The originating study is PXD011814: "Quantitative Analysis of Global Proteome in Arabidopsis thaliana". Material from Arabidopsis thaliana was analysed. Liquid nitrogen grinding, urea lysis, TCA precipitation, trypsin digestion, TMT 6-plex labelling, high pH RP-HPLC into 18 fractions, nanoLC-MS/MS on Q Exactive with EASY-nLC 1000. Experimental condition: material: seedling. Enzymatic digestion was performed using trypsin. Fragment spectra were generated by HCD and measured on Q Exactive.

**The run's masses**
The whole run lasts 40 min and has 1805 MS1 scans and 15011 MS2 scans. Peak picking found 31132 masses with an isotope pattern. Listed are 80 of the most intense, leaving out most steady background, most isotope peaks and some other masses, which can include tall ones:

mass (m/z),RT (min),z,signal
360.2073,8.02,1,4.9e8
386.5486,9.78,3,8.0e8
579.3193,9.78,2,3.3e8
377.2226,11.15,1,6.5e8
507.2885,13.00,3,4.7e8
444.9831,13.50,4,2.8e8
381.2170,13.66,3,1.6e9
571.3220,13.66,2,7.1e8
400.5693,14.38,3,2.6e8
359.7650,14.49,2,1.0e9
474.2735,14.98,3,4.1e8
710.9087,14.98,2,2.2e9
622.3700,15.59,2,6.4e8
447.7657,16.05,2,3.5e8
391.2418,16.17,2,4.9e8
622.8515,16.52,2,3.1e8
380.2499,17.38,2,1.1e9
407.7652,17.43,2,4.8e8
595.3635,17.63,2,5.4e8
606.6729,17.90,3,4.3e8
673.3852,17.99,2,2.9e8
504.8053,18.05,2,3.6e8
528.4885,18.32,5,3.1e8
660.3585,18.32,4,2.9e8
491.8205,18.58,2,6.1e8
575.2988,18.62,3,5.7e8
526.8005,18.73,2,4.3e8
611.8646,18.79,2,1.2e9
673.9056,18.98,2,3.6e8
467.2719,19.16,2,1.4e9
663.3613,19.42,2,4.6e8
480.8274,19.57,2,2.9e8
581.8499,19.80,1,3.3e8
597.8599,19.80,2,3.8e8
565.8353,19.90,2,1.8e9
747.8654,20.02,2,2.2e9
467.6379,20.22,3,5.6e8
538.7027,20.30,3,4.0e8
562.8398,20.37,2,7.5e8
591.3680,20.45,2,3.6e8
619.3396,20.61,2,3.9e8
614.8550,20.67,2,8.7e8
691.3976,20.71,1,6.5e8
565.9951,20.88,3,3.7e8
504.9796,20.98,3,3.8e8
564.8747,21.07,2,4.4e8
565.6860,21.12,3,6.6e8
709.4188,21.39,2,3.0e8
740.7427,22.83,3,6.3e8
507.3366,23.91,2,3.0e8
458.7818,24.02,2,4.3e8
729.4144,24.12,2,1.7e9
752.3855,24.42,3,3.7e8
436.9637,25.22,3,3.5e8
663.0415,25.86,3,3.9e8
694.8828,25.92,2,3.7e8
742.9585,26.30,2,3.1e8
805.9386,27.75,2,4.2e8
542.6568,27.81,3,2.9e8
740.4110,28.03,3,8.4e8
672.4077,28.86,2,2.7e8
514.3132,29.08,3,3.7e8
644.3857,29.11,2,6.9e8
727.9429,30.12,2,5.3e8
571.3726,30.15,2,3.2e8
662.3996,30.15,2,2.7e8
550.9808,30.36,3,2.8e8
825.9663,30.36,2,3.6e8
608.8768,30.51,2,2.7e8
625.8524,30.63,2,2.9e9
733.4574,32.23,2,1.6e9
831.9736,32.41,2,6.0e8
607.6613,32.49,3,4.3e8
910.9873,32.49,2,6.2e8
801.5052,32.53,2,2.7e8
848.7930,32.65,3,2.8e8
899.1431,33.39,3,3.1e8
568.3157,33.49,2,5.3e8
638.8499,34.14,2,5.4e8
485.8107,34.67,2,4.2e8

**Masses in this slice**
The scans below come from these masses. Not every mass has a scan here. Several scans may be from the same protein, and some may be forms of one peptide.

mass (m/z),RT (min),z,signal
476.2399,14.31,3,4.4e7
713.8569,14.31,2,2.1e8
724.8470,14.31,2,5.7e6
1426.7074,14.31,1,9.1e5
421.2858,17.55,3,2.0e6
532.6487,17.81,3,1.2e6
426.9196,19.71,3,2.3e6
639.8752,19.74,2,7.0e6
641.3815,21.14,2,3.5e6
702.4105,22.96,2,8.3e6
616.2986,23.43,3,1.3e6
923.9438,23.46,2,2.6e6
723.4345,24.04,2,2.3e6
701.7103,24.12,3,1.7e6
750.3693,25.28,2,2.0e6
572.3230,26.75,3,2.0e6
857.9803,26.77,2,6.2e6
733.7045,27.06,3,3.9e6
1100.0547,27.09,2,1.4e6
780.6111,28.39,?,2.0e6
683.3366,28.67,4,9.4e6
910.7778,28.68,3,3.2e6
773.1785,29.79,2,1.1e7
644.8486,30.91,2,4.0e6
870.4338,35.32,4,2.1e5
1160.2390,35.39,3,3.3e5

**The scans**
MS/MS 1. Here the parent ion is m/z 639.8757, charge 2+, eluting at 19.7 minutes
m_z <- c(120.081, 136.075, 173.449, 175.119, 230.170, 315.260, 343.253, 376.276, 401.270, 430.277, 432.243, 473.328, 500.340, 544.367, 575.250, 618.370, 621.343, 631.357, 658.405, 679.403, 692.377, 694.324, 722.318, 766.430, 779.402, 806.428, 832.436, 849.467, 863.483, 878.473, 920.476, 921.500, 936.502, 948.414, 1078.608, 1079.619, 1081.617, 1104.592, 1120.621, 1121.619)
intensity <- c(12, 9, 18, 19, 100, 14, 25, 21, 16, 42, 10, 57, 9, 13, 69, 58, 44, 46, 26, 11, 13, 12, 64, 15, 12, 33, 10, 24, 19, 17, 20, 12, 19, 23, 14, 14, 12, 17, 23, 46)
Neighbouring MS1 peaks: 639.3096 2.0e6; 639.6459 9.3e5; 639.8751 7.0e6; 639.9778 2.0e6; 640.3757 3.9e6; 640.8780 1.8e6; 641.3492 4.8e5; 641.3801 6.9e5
Match: [+229.1629]-LYDANPK[+229.1629] (98%)
Explained peaks: 376.276 = y(1), 473.328 = y(2), 658.405 = y(4), 936.502 = y(6), 343.253 = b(1), 621.343 = b(3), 692.377 = b(4), 806.428 = b(5), 315.260 = a(1), 631.357 = p-NH3^2+, 136.075 = imm. Y, 230.170 = cleaved tag

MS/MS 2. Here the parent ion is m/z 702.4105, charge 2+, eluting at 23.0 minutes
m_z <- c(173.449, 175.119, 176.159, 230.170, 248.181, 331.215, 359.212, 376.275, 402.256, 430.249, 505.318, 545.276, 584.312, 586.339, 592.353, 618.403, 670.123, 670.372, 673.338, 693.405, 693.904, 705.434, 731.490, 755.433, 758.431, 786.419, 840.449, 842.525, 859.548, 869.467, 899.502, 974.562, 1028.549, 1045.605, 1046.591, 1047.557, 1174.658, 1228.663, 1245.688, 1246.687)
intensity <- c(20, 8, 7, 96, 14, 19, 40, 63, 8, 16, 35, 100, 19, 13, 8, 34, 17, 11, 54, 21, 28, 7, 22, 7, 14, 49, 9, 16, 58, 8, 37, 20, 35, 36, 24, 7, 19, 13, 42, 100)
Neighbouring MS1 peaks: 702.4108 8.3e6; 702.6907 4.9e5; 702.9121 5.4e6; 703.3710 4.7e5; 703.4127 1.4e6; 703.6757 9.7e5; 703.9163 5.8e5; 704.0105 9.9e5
Match: [+229.1629]-EADQLLEK[+229.1629] (99%)
Explained peaks: 376.275 = y(1), 505.318 = y(2), 618.403 = y(3), 731.490 = y(4), 859.548 = y(5), 974.562 = y(6), 1045.605 = y(7), 359.212 = b(1), 430.249 = b(2), 545.276 = b(3), 673.338 = b(4), 786.419 = b(5), 899.502 = b(6), 1028.549 = b(7), 842.525 = y(5)-NH3, 331.215 = a(1), 402.256 = a(2), 693.405 = p-H2O^2+, 693.904 = p-NH3^2+, 230.170 = cleaved tag

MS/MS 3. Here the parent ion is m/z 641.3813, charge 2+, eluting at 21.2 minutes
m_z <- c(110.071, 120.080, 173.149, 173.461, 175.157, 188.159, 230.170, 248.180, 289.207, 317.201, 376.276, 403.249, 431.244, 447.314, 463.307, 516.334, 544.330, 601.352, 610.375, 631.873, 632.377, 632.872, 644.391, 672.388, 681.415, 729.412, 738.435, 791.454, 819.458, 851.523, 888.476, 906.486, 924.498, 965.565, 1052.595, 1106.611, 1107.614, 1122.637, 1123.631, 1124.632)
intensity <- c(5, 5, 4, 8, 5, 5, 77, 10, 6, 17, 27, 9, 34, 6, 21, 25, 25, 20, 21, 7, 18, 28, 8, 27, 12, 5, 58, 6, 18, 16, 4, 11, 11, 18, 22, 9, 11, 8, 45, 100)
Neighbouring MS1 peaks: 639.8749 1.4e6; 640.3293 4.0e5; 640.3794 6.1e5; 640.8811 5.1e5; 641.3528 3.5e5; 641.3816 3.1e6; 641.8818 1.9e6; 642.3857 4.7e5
Match: [+229.1629]-SNIGAFSK[+229.1629] (50%); alternatively [+229.1629]-SNLGAFSK[+229.1629] (50%)
Leucine and isoleucine cannot be told apart here.
Explained peaks for the first candidate: 376.276 = y(1), 463.307 = y(2), 610.375 = y(3), 681.415 = y(4), 738.435 = y(5), 851.523 = y(6), 965.565 = y(7), 317.201 = b(1), 431.244 = b(2), 544.330 = b(3), 601.352 = b(4), 672.388 = b(5), 819.458 = b(6), 906.486 = b(7), 888.476 = b(7)-H2O, 289.207 = a(1), 403.249 = a(2), 516.334 = a(3), 644.391 = a(5), 632.377 = p-H2O^2+, 632.872 = p-NH3^2+, 120.080 = imm. F, 230.170 = cleaved tag

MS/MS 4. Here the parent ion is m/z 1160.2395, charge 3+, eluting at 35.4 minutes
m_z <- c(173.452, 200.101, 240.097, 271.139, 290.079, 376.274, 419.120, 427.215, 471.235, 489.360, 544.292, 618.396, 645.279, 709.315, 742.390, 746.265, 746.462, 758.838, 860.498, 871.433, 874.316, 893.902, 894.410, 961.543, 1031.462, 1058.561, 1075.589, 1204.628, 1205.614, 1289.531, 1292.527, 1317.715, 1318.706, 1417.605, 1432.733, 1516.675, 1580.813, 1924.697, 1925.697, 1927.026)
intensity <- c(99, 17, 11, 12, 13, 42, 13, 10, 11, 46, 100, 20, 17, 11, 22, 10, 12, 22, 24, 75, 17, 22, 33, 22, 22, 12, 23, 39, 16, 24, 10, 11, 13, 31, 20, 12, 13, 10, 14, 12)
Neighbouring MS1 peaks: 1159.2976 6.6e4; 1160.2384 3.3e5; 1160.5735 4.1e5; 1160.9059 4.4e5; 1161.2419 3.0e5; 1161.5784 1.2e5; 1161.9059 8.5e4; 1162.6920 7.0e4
Match: [+229.1629]-NAEPTEC[+57.0215]EEQVAQALFDLENTNQELK[+229.1629] (99%)
Explained peaks: 376.274 = y(1), 489.360 = y(2), 618.396 = y(3), 746.462 = y(4), 860.498 = y(5), 961.543 = y(6), 1075.589 = y(7), 1204.628 = y(8), 1317.715 = y(9), 1432.733 = y(10), 544.292 = b(3), 742.390 = b(5), 871.433 = b(6), 1031.462 = b(7), 1289.531 = b(9), 1417.605 = b(10), 1516.675 = b(11), 1058.561 = y(7)-NH3, 200.101 = internal AQ, 271.139 = internal AQA, 290.079 = internal EC[+57.0215], 419.120 = internal EC[+57.0215]E, 746.265 = internal PTEC[+57.0215]EE

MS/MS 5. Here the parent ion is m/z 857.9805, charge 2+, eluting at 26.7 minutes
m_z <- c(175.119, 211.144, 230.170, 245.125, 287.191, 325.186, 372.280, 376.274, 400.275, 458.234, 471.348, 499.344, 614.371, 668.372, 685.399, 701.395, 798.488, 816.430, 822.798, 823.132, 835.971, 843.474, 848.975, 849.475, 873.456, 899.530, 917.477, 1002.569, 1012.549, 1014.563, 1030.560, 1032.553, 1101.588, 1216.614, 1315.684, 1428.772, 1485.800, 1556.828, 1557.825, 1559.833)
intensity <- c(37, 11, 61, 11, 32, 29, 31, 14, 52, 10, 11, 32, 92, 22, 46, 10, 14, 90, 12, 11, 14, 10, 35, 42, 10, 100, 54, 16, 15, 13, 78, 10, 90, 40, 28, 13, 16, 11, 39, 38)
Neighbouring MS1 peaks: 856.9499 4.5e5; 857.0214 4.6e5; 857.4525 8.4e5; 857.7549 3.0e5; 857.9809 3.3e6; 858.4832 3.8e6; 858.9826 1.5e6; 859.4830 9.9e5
Match: [+229.1629]-GLVDSDTLPLNVSR (99%)
Explained peaks: 175.119 = y(1), 685.399 = y(6), 798.488 = y(7), 899.530 = y(8), 1014.563 = y(9), 1101.588 = y(10), 1216.614 = y(11), 1315.684 = y(12), 1428.772 = y(13), 287.191 = b(1), 400.275 = b(2), 499.344 = b(3), 614.371 = b(4), 816.430 = b(6), 917.477 = b(7), 1030.560 = b(8), 245.125 = y(2)-NH3, 458.234 = y(4)-NH3, 668.372 = y(6)-NH3, 1012.549 = b(8)-H2O, 372.280 = a(2), 471.348 = a(3), 1002.569 = a(8), 848.975 = p-H2O^2+, 211.144 = internal LP, 325.186 = internal PLN, 230.170 = cleaved tag, 849.475 = p-H2O^2+ isotope

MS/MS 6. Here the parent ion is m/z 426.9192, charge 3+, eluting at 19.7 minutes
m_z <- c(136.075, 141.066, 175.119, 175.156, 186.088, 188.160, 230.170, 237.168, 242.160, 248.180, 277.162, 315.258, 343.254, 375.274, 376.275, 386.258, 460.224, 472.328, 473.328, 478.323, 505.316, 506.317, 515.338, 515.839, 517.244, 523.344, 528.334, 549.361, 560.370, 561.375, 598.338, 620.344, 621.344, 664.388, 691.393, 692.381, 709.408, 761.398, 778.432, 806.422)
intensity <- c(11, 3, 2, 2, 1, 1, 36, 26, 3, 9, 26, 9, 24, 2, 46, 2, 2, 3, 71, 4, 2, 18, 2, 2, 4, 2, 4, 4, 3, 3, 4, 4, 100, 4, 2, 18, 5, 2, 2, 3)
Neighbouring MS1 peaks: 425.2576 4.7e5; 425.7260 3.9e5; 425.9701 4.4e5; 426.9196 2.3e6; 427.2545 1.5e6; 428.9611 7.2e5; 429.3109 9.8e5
Same neutral mass as scan 1, at another charge and at about the same time. Recurring here: scan 1's b(1), b(3), b(4), b(5), y(1) and y(2).
Match: [+229.1629]-LYDANPK[+229.1629] (98%)
Explained peaks: 376.275 = y(1), 473.328 = y(2), 237.168 = y(2)^2+, 343.254 = b(1), 506.317 = b(2), 621.344 = b(3), 692.381 = b(4), 806.422 = b(5), 315.258 = a(1), 478.323 = a(2), 664.388 = a(4), 778.432 = a(5), 186.088 = internal AN, 136.075 = imm. Y, 230.170 = cleaved tag

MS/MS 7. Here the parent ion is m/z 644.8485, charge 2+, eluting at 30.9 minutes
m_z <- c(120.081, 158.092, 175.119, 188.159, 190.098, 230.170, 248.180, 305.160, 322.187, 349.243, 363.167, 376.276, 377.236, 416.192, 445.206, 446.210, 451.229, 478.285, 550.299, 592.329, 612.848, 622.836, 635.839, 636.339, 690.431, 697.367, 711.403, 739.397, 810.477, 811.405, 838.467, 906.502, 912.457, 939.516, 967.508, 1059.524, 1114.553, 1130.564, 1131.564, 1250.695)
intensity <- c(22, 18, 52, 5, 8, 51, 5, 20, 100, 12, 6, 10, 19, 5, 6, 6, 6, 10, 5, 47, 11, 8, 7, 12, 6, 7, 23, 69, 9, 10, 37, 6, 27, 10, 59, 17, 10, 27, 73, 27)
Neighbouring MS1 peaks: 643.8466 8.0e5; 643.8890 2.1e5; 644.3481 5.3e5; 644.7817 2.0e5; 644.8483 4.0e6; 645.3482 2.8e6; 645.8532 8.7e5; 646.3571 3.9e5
Match: [+229.1629]-FTNFVEFR (99%)
Explained peaks: 175.119 = y(1), 322.187 = y(2), 451.229 = y(3), 550.299 = y(4), 697.367 = y(5), 811.405 = y(6), 912.457 = y(7), 377.236 = b(1), 478.285 = b(2), 592.329 = b(3), 739.397 = b(4), 838.467 = b(5), 967.508 = b(6), 158.092 = y(1)-NH3, 305.160 = y(2)-NH3, 349.243 = a(1), 711.403 = a(4), 939.516 = a(6), 635.839 = p-H2O^2+, 636.339 = p-NH3^2+, 363.167 = internal TNF, 120.081 = imm. F, 230.170 = cleaved tag

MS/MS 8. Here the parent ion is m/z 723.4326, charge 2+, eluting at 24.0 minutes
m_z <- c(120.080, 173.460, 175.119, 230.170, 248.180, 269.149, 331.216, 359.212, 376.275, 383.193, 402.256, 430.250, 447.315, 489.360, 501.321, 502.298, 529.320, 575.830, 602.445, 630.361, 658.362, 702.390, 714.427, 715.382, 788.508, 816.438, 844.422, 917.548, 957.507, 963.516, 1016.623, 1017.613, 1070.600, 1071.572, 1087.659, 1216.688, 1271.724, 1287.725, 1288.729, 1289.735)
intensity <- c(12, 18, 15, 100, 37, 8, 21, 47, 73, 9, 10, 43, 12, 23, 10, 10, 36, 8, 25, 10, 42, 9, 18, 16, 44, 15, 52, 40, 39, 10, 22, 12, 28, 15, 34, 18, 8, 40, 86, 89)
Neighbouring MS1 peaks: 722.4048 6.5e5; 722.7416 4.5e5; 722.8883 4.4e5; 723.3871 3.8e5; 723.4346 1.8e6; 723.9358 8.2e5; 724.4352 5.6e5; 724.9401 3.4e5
Match: [+229.1629]-EAVEGELLK[+229.1629] (99%)
Explained peaks: 376.275 = y(1), 489.360 = y(2), 602.445 = y(3), 788.508 = y(5), 917.548 = y(6), 1016.623 = y(7), 1087.659 = y(8), 359.212 = b(1), 430.250 = b(2), 529.320 = b(3), 658.362 = b(4), 715.382 = b(5), 844.422 = b(6), 957.507 = b(7), 1070.600 = b(8), 331.216 = a(1), 402.256 = a(2), 501.321 = a(3), 714.427 = p-H2O^2+, 230.170 = cleaved tag

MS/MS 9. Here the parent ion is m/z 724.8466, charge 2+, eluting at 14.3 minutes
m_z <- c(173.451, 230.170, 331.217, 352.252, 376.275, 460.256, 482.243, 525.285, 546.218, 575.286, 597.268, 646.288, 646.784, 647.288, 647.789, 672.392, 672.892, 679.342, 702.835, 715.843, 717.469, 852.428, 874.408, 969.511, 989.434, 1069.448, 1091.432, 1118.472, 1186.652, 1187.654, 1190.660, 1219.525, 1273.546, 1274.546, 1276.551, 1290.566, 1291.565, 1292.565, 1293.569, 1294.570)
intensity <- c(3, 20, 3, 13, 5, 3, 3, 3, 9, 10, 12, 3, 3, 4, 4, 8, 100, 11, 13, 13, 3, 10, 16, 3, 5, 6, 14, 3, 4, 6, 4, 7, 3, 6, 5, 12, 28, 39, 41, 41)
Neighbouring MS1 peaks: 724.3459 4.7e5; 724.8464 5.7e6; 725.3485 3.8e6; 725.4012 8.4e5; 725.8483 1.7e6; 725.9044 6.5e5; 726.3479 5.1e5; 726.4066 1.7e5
Match: [+229.1629]-TEDC[+57.0215]VGC[+57.0215]K[+229.1629] + a sodium ion in place of a proton (+21.982 Da) (site open) (40%); alternatively another sequence or form (60%)
Explained peaks: 376.275 = y(1), 852.428 = y(5), 989.434 = y(6), 1118.472 = y(7), 331.217 = b(1), 460.256 = b(2), 597.268 = b(3), 715.843 = p-H2O^2+, 230.170 = cleaved tag

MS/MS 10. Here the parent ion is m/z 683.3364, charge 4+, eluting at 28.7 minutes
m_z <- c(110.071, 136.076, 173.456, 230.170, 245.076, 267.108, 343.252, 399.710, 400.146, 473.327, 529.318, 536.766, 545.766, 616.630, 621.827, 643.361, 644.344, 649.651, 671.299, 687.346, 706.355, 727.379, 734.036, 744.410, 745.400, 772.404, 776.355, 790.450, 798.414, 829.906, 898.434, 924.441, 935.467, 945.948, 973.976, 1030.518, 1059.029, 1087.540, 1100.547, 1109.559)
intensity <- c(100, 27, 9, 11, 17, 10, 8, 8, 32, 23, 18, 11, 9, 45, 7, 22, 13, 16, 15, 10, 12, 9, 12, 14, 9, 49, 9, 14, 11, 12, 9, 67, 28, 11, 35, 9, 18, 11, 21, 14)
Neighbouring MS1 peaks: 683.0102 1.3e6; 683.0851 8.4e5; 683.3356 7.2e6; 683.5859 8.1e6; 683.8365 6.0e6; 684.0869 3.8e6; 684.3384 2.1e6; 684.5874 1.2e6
Match: [+229.1629]-LGENEYHLFRDEDVLGTLHED (99%)
Explained peaks: 400.146 = y(3), 671.299 = y(6), 829.906 = y(14)^2+, 898.434 = y(15)^2+, 343.252 = b(1), 529.318 = b(3), 643.361 = b(4), 772.404 = b(5), 935.467 = b(6), 536.766 = b(7)^2+, 924.441 = b(13)^2+, 616.630 = b(13)^3+, 973.976 = b(14)^2+, 649.651 = b(14)^3+, 1030.518 = b(15)^2+, 687.346 = b(15)^3+, 1059.029 = b(16)^2+, 706.355 = b(16)^3+, 1109.559 = b(17)^2+, 245.076 = y(2)-H2O, 1100.547 = b(17)-H2O^2+, 744.410 = a(5), 267.108 = internal HE, 110.071 = imm. H, 136.076 = imm. Y, 230.170 = cleaved tag

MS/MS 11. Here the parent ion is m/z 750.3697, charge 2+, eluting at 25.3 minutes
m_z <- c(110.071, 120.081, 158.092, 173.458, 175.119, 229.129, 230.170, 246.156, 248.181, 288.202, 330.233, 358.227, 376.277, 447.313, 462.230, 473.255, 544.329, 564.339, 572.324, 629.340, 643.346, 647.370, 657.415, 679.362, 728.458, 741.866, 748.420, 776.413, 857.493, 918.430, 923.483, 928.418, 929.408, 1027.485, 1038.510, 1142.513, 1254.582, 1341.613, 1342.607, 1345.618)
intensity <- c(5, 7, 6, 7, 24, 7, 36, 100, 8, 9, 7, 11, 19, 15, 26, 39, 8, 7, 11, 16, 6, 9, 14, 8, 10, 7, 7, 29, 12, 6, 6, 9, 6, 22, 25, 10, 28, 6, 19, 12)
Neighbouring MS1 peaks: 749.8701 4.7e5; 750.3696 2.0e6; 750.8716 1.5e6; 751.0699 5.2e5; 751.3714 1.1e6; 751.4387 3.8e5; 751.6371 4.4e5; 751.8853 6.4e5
Match: [+229.1629]-QDVGFFDTDAR (99%)
Explained peaks: 175.119 = y(1), 246.156 = y(2), 462.230 = y(4), 928.418 = y(8), 1027.485 = y(9), 1142.513 = y(10), 358.227 = b(1), 473.255 = b(2), 572.324 = b(3), 629.340 = b(4), 776.413 = b(5), 923.483 = b(6), 1038.510 = b(7), 1254.582 = b(9), 158.092 = y(1)-NH3, 229.129 = y(2)-NH3, 330.233 = a(1), 544.329 = a(3), 748.420 = a(5), 120.081 = imm. F, 230.170 = cleaved tag

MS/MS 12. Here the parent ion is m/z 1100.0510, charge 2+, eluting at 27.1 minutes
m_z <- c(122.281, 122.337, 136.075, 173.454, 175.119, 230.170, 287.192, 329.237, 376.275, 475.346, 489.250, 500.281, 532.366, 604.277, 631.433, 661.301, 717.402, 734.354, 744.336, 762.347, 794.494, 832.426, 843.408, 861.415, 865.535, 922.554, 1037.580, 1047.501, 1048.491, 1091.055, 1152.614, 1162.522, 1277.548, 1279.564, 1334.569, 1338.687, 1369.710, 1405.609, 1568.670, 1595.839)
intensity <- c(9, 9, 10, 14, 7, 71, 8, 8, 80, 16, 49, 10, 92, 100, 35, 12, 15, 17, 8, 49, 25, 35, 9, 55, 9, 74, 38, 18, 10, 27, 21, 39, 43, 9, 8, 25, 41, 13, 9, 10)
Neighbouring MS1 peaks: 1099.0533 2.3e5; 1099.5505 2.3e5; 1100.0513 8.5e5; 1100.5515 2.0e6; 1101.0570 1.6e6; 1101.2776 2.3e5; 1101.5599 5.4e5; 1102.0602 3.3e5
Match: [+229.1629]-GSDDGTVWDDGAYVGVK[+229.1629] (99%)
Explained peaks: 376.275 = y(1), 475.346 = y(2), 532.366 = y(3), 631.433 = y(4), 794.494 = y(5), 865.535 = y(6), 922.554 = y(7), 1037.580 = y(8), 1152.614 = y(9), 1338.687 = y(10), 1595.839 = y(13), 287.192 = b(1), 489.250 = b(3), 604.277 = b(4), 661.301 = b(5), 762.347 = b(6), 861.415 = b(7), 1047.501 = b(8), 1162.522 = b(9), 1277.548 = b(10), 1334.569 = b(11), 1405.609 = b(12), 1568.670 = b(13), 744.336 = b(6)-H2O, 843.408 = b(7)-H2O, 734.354 = a(6), 1091.055 = p-H2O^2+, 136.075 = imm. Y, 230.170 = cleaved tag

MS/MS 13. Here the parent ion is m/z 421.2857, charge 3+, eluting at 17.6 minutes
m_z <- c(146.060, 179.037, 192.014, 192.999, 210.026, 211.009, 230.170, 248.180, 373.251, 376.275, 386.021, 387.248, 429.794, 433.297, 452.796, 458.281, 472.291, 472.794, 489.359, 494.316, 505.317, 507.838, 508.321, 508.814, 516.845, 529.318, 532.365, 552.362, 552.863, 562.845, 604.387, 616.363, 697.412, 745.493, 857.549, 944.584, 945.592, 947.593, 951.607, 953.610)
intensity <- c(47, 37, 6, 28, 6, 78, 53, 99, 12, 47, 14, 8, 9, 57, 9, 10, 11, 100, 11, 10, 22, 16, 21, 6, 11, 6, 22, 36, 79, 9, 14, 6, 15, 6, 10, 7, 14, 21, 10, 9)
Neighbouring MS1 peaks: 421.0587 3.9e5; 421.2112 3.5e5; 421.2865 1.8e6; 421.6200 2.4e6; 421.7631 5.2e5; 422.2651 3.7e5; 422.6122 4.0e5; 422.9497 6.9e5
Match: unknown

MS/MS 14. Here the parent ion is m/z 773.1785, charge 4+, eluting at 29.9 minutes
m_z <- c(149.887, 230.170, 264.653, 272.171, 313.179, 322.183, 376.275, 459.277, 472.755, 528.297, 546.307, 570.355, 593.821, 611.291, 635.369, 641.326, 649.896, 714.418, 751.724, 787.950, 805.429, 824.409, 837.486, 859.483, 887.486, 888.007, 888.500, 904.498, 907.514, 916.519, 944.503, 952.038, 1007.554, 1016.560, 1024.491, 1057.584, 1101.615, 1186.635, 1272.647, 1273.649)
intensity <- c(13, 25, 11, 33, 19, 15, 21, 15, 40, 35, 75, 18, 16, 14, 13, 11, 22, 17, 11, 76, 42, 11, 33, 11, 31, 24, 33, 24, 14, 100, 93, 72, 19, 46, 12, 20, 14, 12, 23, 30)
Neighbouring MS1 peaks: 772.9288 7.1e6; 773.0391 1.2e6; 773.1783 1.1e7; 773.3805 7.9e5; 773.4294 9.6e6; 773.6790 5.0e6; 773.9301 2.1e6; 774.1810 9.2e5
Match: [+229.1629]-QTSPPFGLEAGTVFELK[+229.1629]EEGHK[+229.1629] via the M+1 peak (99%)
Explained peaks: 376.275 = y(1), 570.355 = y(3), 649.896 = y(7)^2+, 714.418 = y(8)^2+, 787.950 = y(9)^2+, 837.486 = y(10)^2+, 888.007 = y(11)^2+, 916.519 = y(12)^2+, 952.038 = y(13)^2+, 1016.560 = y(14)^2+, 1101.615 = y(16)^2+, 459.277 = b(2), 546.307 = b(3), 887.486 = b(6), 944.503 = b(7), 1057.584 = b(8), 1186.635 = b(9), 907.514 = y(12)-H2O^2+, 1007.554 = y(14)-H2O^2+, 528.297 = b(3)-H2O, 859.483 = a(6), 641.326 = internal PPFGLE, 230.170 = cleaved tag

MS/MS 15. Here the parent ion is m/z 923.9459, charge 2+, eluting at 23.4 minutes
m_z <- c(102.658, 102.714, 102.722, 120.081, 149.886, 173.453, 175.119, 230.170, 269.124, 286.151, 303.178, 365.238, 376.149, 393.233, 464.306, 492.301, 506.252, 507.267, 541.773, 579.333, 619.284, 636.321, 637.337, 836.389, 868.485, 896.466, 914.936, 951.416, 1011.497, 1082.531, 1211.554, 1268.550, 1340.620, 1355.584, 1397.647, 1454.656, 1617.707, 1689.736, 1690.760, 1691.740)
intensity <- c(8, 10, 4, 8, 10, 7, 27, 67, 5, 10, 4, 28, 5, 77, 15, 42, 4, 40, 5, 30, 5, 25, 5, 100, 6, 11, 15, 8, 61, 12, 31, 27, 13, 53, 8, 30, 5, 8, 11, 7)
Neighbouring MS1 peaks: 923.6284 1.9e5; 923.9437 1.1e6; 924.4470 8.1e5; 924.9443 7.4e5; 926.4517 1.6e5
Match: [+229.1629]-YVSGPYDAEEGFQR (99%)
Explained peaks: 175.119 = y(1), 303.178 = y(2), 507.267 = y(4), 836.389 = y(7), 951.416 = y(8), 1268.550 = y(11), 1355.584 = y(12), 1454.656 = y(13), 393.233 = b(1), 492.301 = b(2), 579.333 = b(3), 896.466 = b(6), 1011.497 = b(7), 1082.531 = b(8), 1340.620 = b(10), 1397.647 = b(11), 286.151 = y(2)-NH3, 619.284 = y(5)-NH3, 365.238 = a(1), 464.306 = a(2), 914.936 = p-H2O^2+, 376.149 = internal PYD, 120.081 = imm. F, 230.170 = cleaved tag

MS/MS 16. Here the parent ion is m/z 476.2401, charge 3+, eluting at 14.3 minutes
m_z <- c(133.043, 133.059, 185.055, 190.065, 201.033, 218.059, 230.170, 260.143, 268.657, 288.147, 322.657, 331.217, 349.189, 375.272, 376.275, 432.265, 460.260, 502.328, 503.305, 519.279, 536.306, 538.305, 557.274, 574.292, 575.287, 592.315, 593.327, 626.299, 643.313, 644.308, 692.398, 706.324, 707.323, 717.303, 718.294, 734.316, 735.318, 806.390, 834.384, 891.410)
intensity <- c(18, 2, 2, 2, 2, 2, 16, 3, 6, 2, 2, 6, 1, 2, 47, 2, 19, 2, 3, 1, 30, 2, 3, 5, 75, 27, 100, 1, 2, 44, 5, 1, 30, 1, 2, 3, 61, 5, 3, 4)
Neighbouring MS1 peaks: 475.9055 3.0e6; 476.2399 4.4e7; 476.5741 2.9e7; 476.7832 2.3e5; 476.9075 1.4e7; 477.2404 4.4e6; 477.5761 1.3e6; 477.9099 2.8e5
Match: [+229.1629]-TEDC[+57.0215]VGC[+57.0215]K[+229.1629] (99%)
Explained peaks: 376.275 = y(1), 536.306 = y(2), 268.657 = y(2)^2+, 593.327 = y(3), 692.398 = y(4), 331.217 = b(1), 460.260 = b(2), 575.287 = b(3), 735.318 = b(4), 834.384 = b(5), 891.410 = b(6), 519.279 = y(2)-NH3, 260.143 = y(2)-NH3^2+, 557.274 = b(3)-H2O, 717.303 = b(4)-H2O, 432.265 = a(2), 707.323 = a(4), 806.390 = a(5), 190.065 = internal GC[+57.0215]-CO, 218.059 = internal GC[+57.0215], 133.043 = imm. C(cam), 230.170 = cleaved tag

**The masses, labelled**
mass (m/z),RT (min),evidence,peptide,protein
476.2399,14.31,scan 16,[+229.1629]-TEDC[+57.0215]VGC[+57.0215]K[+229.1629],psaC
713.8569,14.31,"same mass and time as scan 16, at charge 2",[+229.1629]-TEDC[+57.0215]VGC[+57.0215]K[+229.1629],psaC
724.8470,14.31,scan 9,[+229.1629]-TEDC[+57.0215]VGC[+57.0215]K[+229.1629] + a sodium ion in place of a proton (+21.982 Da) (site open) (only a guess),"psaC, if the peptide is right"
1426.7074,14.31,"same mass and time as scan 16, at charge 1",[+229.1629]-TEDC[+57.0215]VGC[+57.0215]K[+229.1629],psaC
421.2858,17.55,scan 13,unknown,-
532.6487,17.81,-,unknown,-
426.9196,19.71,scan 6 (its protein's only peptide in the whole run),[+229.1629]-LYDANPK[+229.1629],"glucan endo-1,3-beta-D-glucosidase (Q8LB06) (rests on one peptide)"
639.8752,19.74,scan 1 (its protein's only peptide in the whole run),[+229.1629]-LYDANPK[+229.1629],"glucan endo-1,3-beta-D-glucosidase (Q8LB06) (rests on one peptide)"
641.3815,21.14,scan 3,[+229.1629]-SNIGAFSK[+229.1629] (I or L uncertain),ABCB19
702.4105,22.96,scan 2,[+229.1629]-EADQLLEK[+229.1629],G6PD6
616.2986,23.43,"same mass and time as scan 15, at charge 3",[+229.1629]-YVSGPYDAEEGFQR,G6PD6
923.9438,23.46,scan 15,[+229.1629]-YVSGPYDAEEGFQR,G6PD6
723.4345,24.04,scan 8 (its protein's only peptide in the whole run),[+229.1629]-EAVEGELLK[+229.1629],VPS51 (rests on one peptide)
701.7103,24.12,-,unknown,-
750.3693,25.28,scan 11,[+229.1629]-QDVGFFDTDAR,ABCB19
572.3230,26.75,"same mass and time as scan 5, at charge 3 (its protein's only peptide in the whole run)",[+229.1629]-GLVDSDTLPLNVSR,HSP90-7 (rests on one peptide)
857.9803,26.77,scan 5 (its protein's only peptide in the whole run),[+229.1629]-GLVDSDTLPLNVSR,HSP90-7 (rests on one peptide)
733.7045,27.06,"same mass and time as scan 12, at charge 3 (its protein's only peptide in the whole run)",[+229.1629]-GSDDGTVWDDGAYVGVK[+229.1629],PBP1 (rests on one peptide)
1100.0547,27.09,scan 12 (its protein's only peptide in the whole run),[+229.1629]-GSDDGTVWDDGAYVGVK[+229.1629],PBP1 (rests on one peptide)
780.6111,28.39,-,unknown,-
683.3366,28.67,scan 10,[+229.1629]-LGENEYHLFRDEDVLGTLHED,CPN10
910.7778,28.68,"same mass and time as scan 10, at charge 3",[+229.1629]-LGENEYHLFRDEDVLGTLHED,CPN10
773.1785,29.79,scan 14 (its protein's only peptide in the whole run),[+229.1629]-QTSPPFGLEAGTVFELK[+229.1629]EEGHK[+229.1629] via the M+1 peak,PBP1 (rests on one peptide)
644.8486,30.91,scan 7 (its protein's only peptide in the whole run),[+229.1629]-FTNFVEFR,AP17 (rests on one peptide)
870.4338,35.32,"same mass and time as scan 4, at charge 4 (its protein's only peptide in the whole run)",[+229.1629]-NAEPTEC[+57.0215]EEQVAQALFDLENTNQELK[+229.1629],RPS7C (rests on one peptide)
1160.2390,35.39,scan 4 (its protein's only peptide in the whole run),[+229.1629]-NAEPTEC[+57.0215]EEQVAQALFDLENTNQELK[+229.1629],RPS7C (rests on one peptide)

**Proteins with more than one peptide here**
- Scans 2 and 15: 2 peptides of Glucose-6-phosphate 1-dehydrogenase 6, cytoplasmic (G6PD6, Q9FJI5). These scans cover residues 110-123 and 492-499 of its 515 residues.
- Scans 3 and 11: 2 peptides of ABC transporter B family member 19 (ABCB19, Q9LJX0). These scans cover residues 130-140 and 323-330 of its 1252 residues.
- Scans 12 and 14: 2 peptides of PYK10-binding protein 1 (PBP1, O04314). These scans cover residues 159-175 and 253-274 of its 298 residues.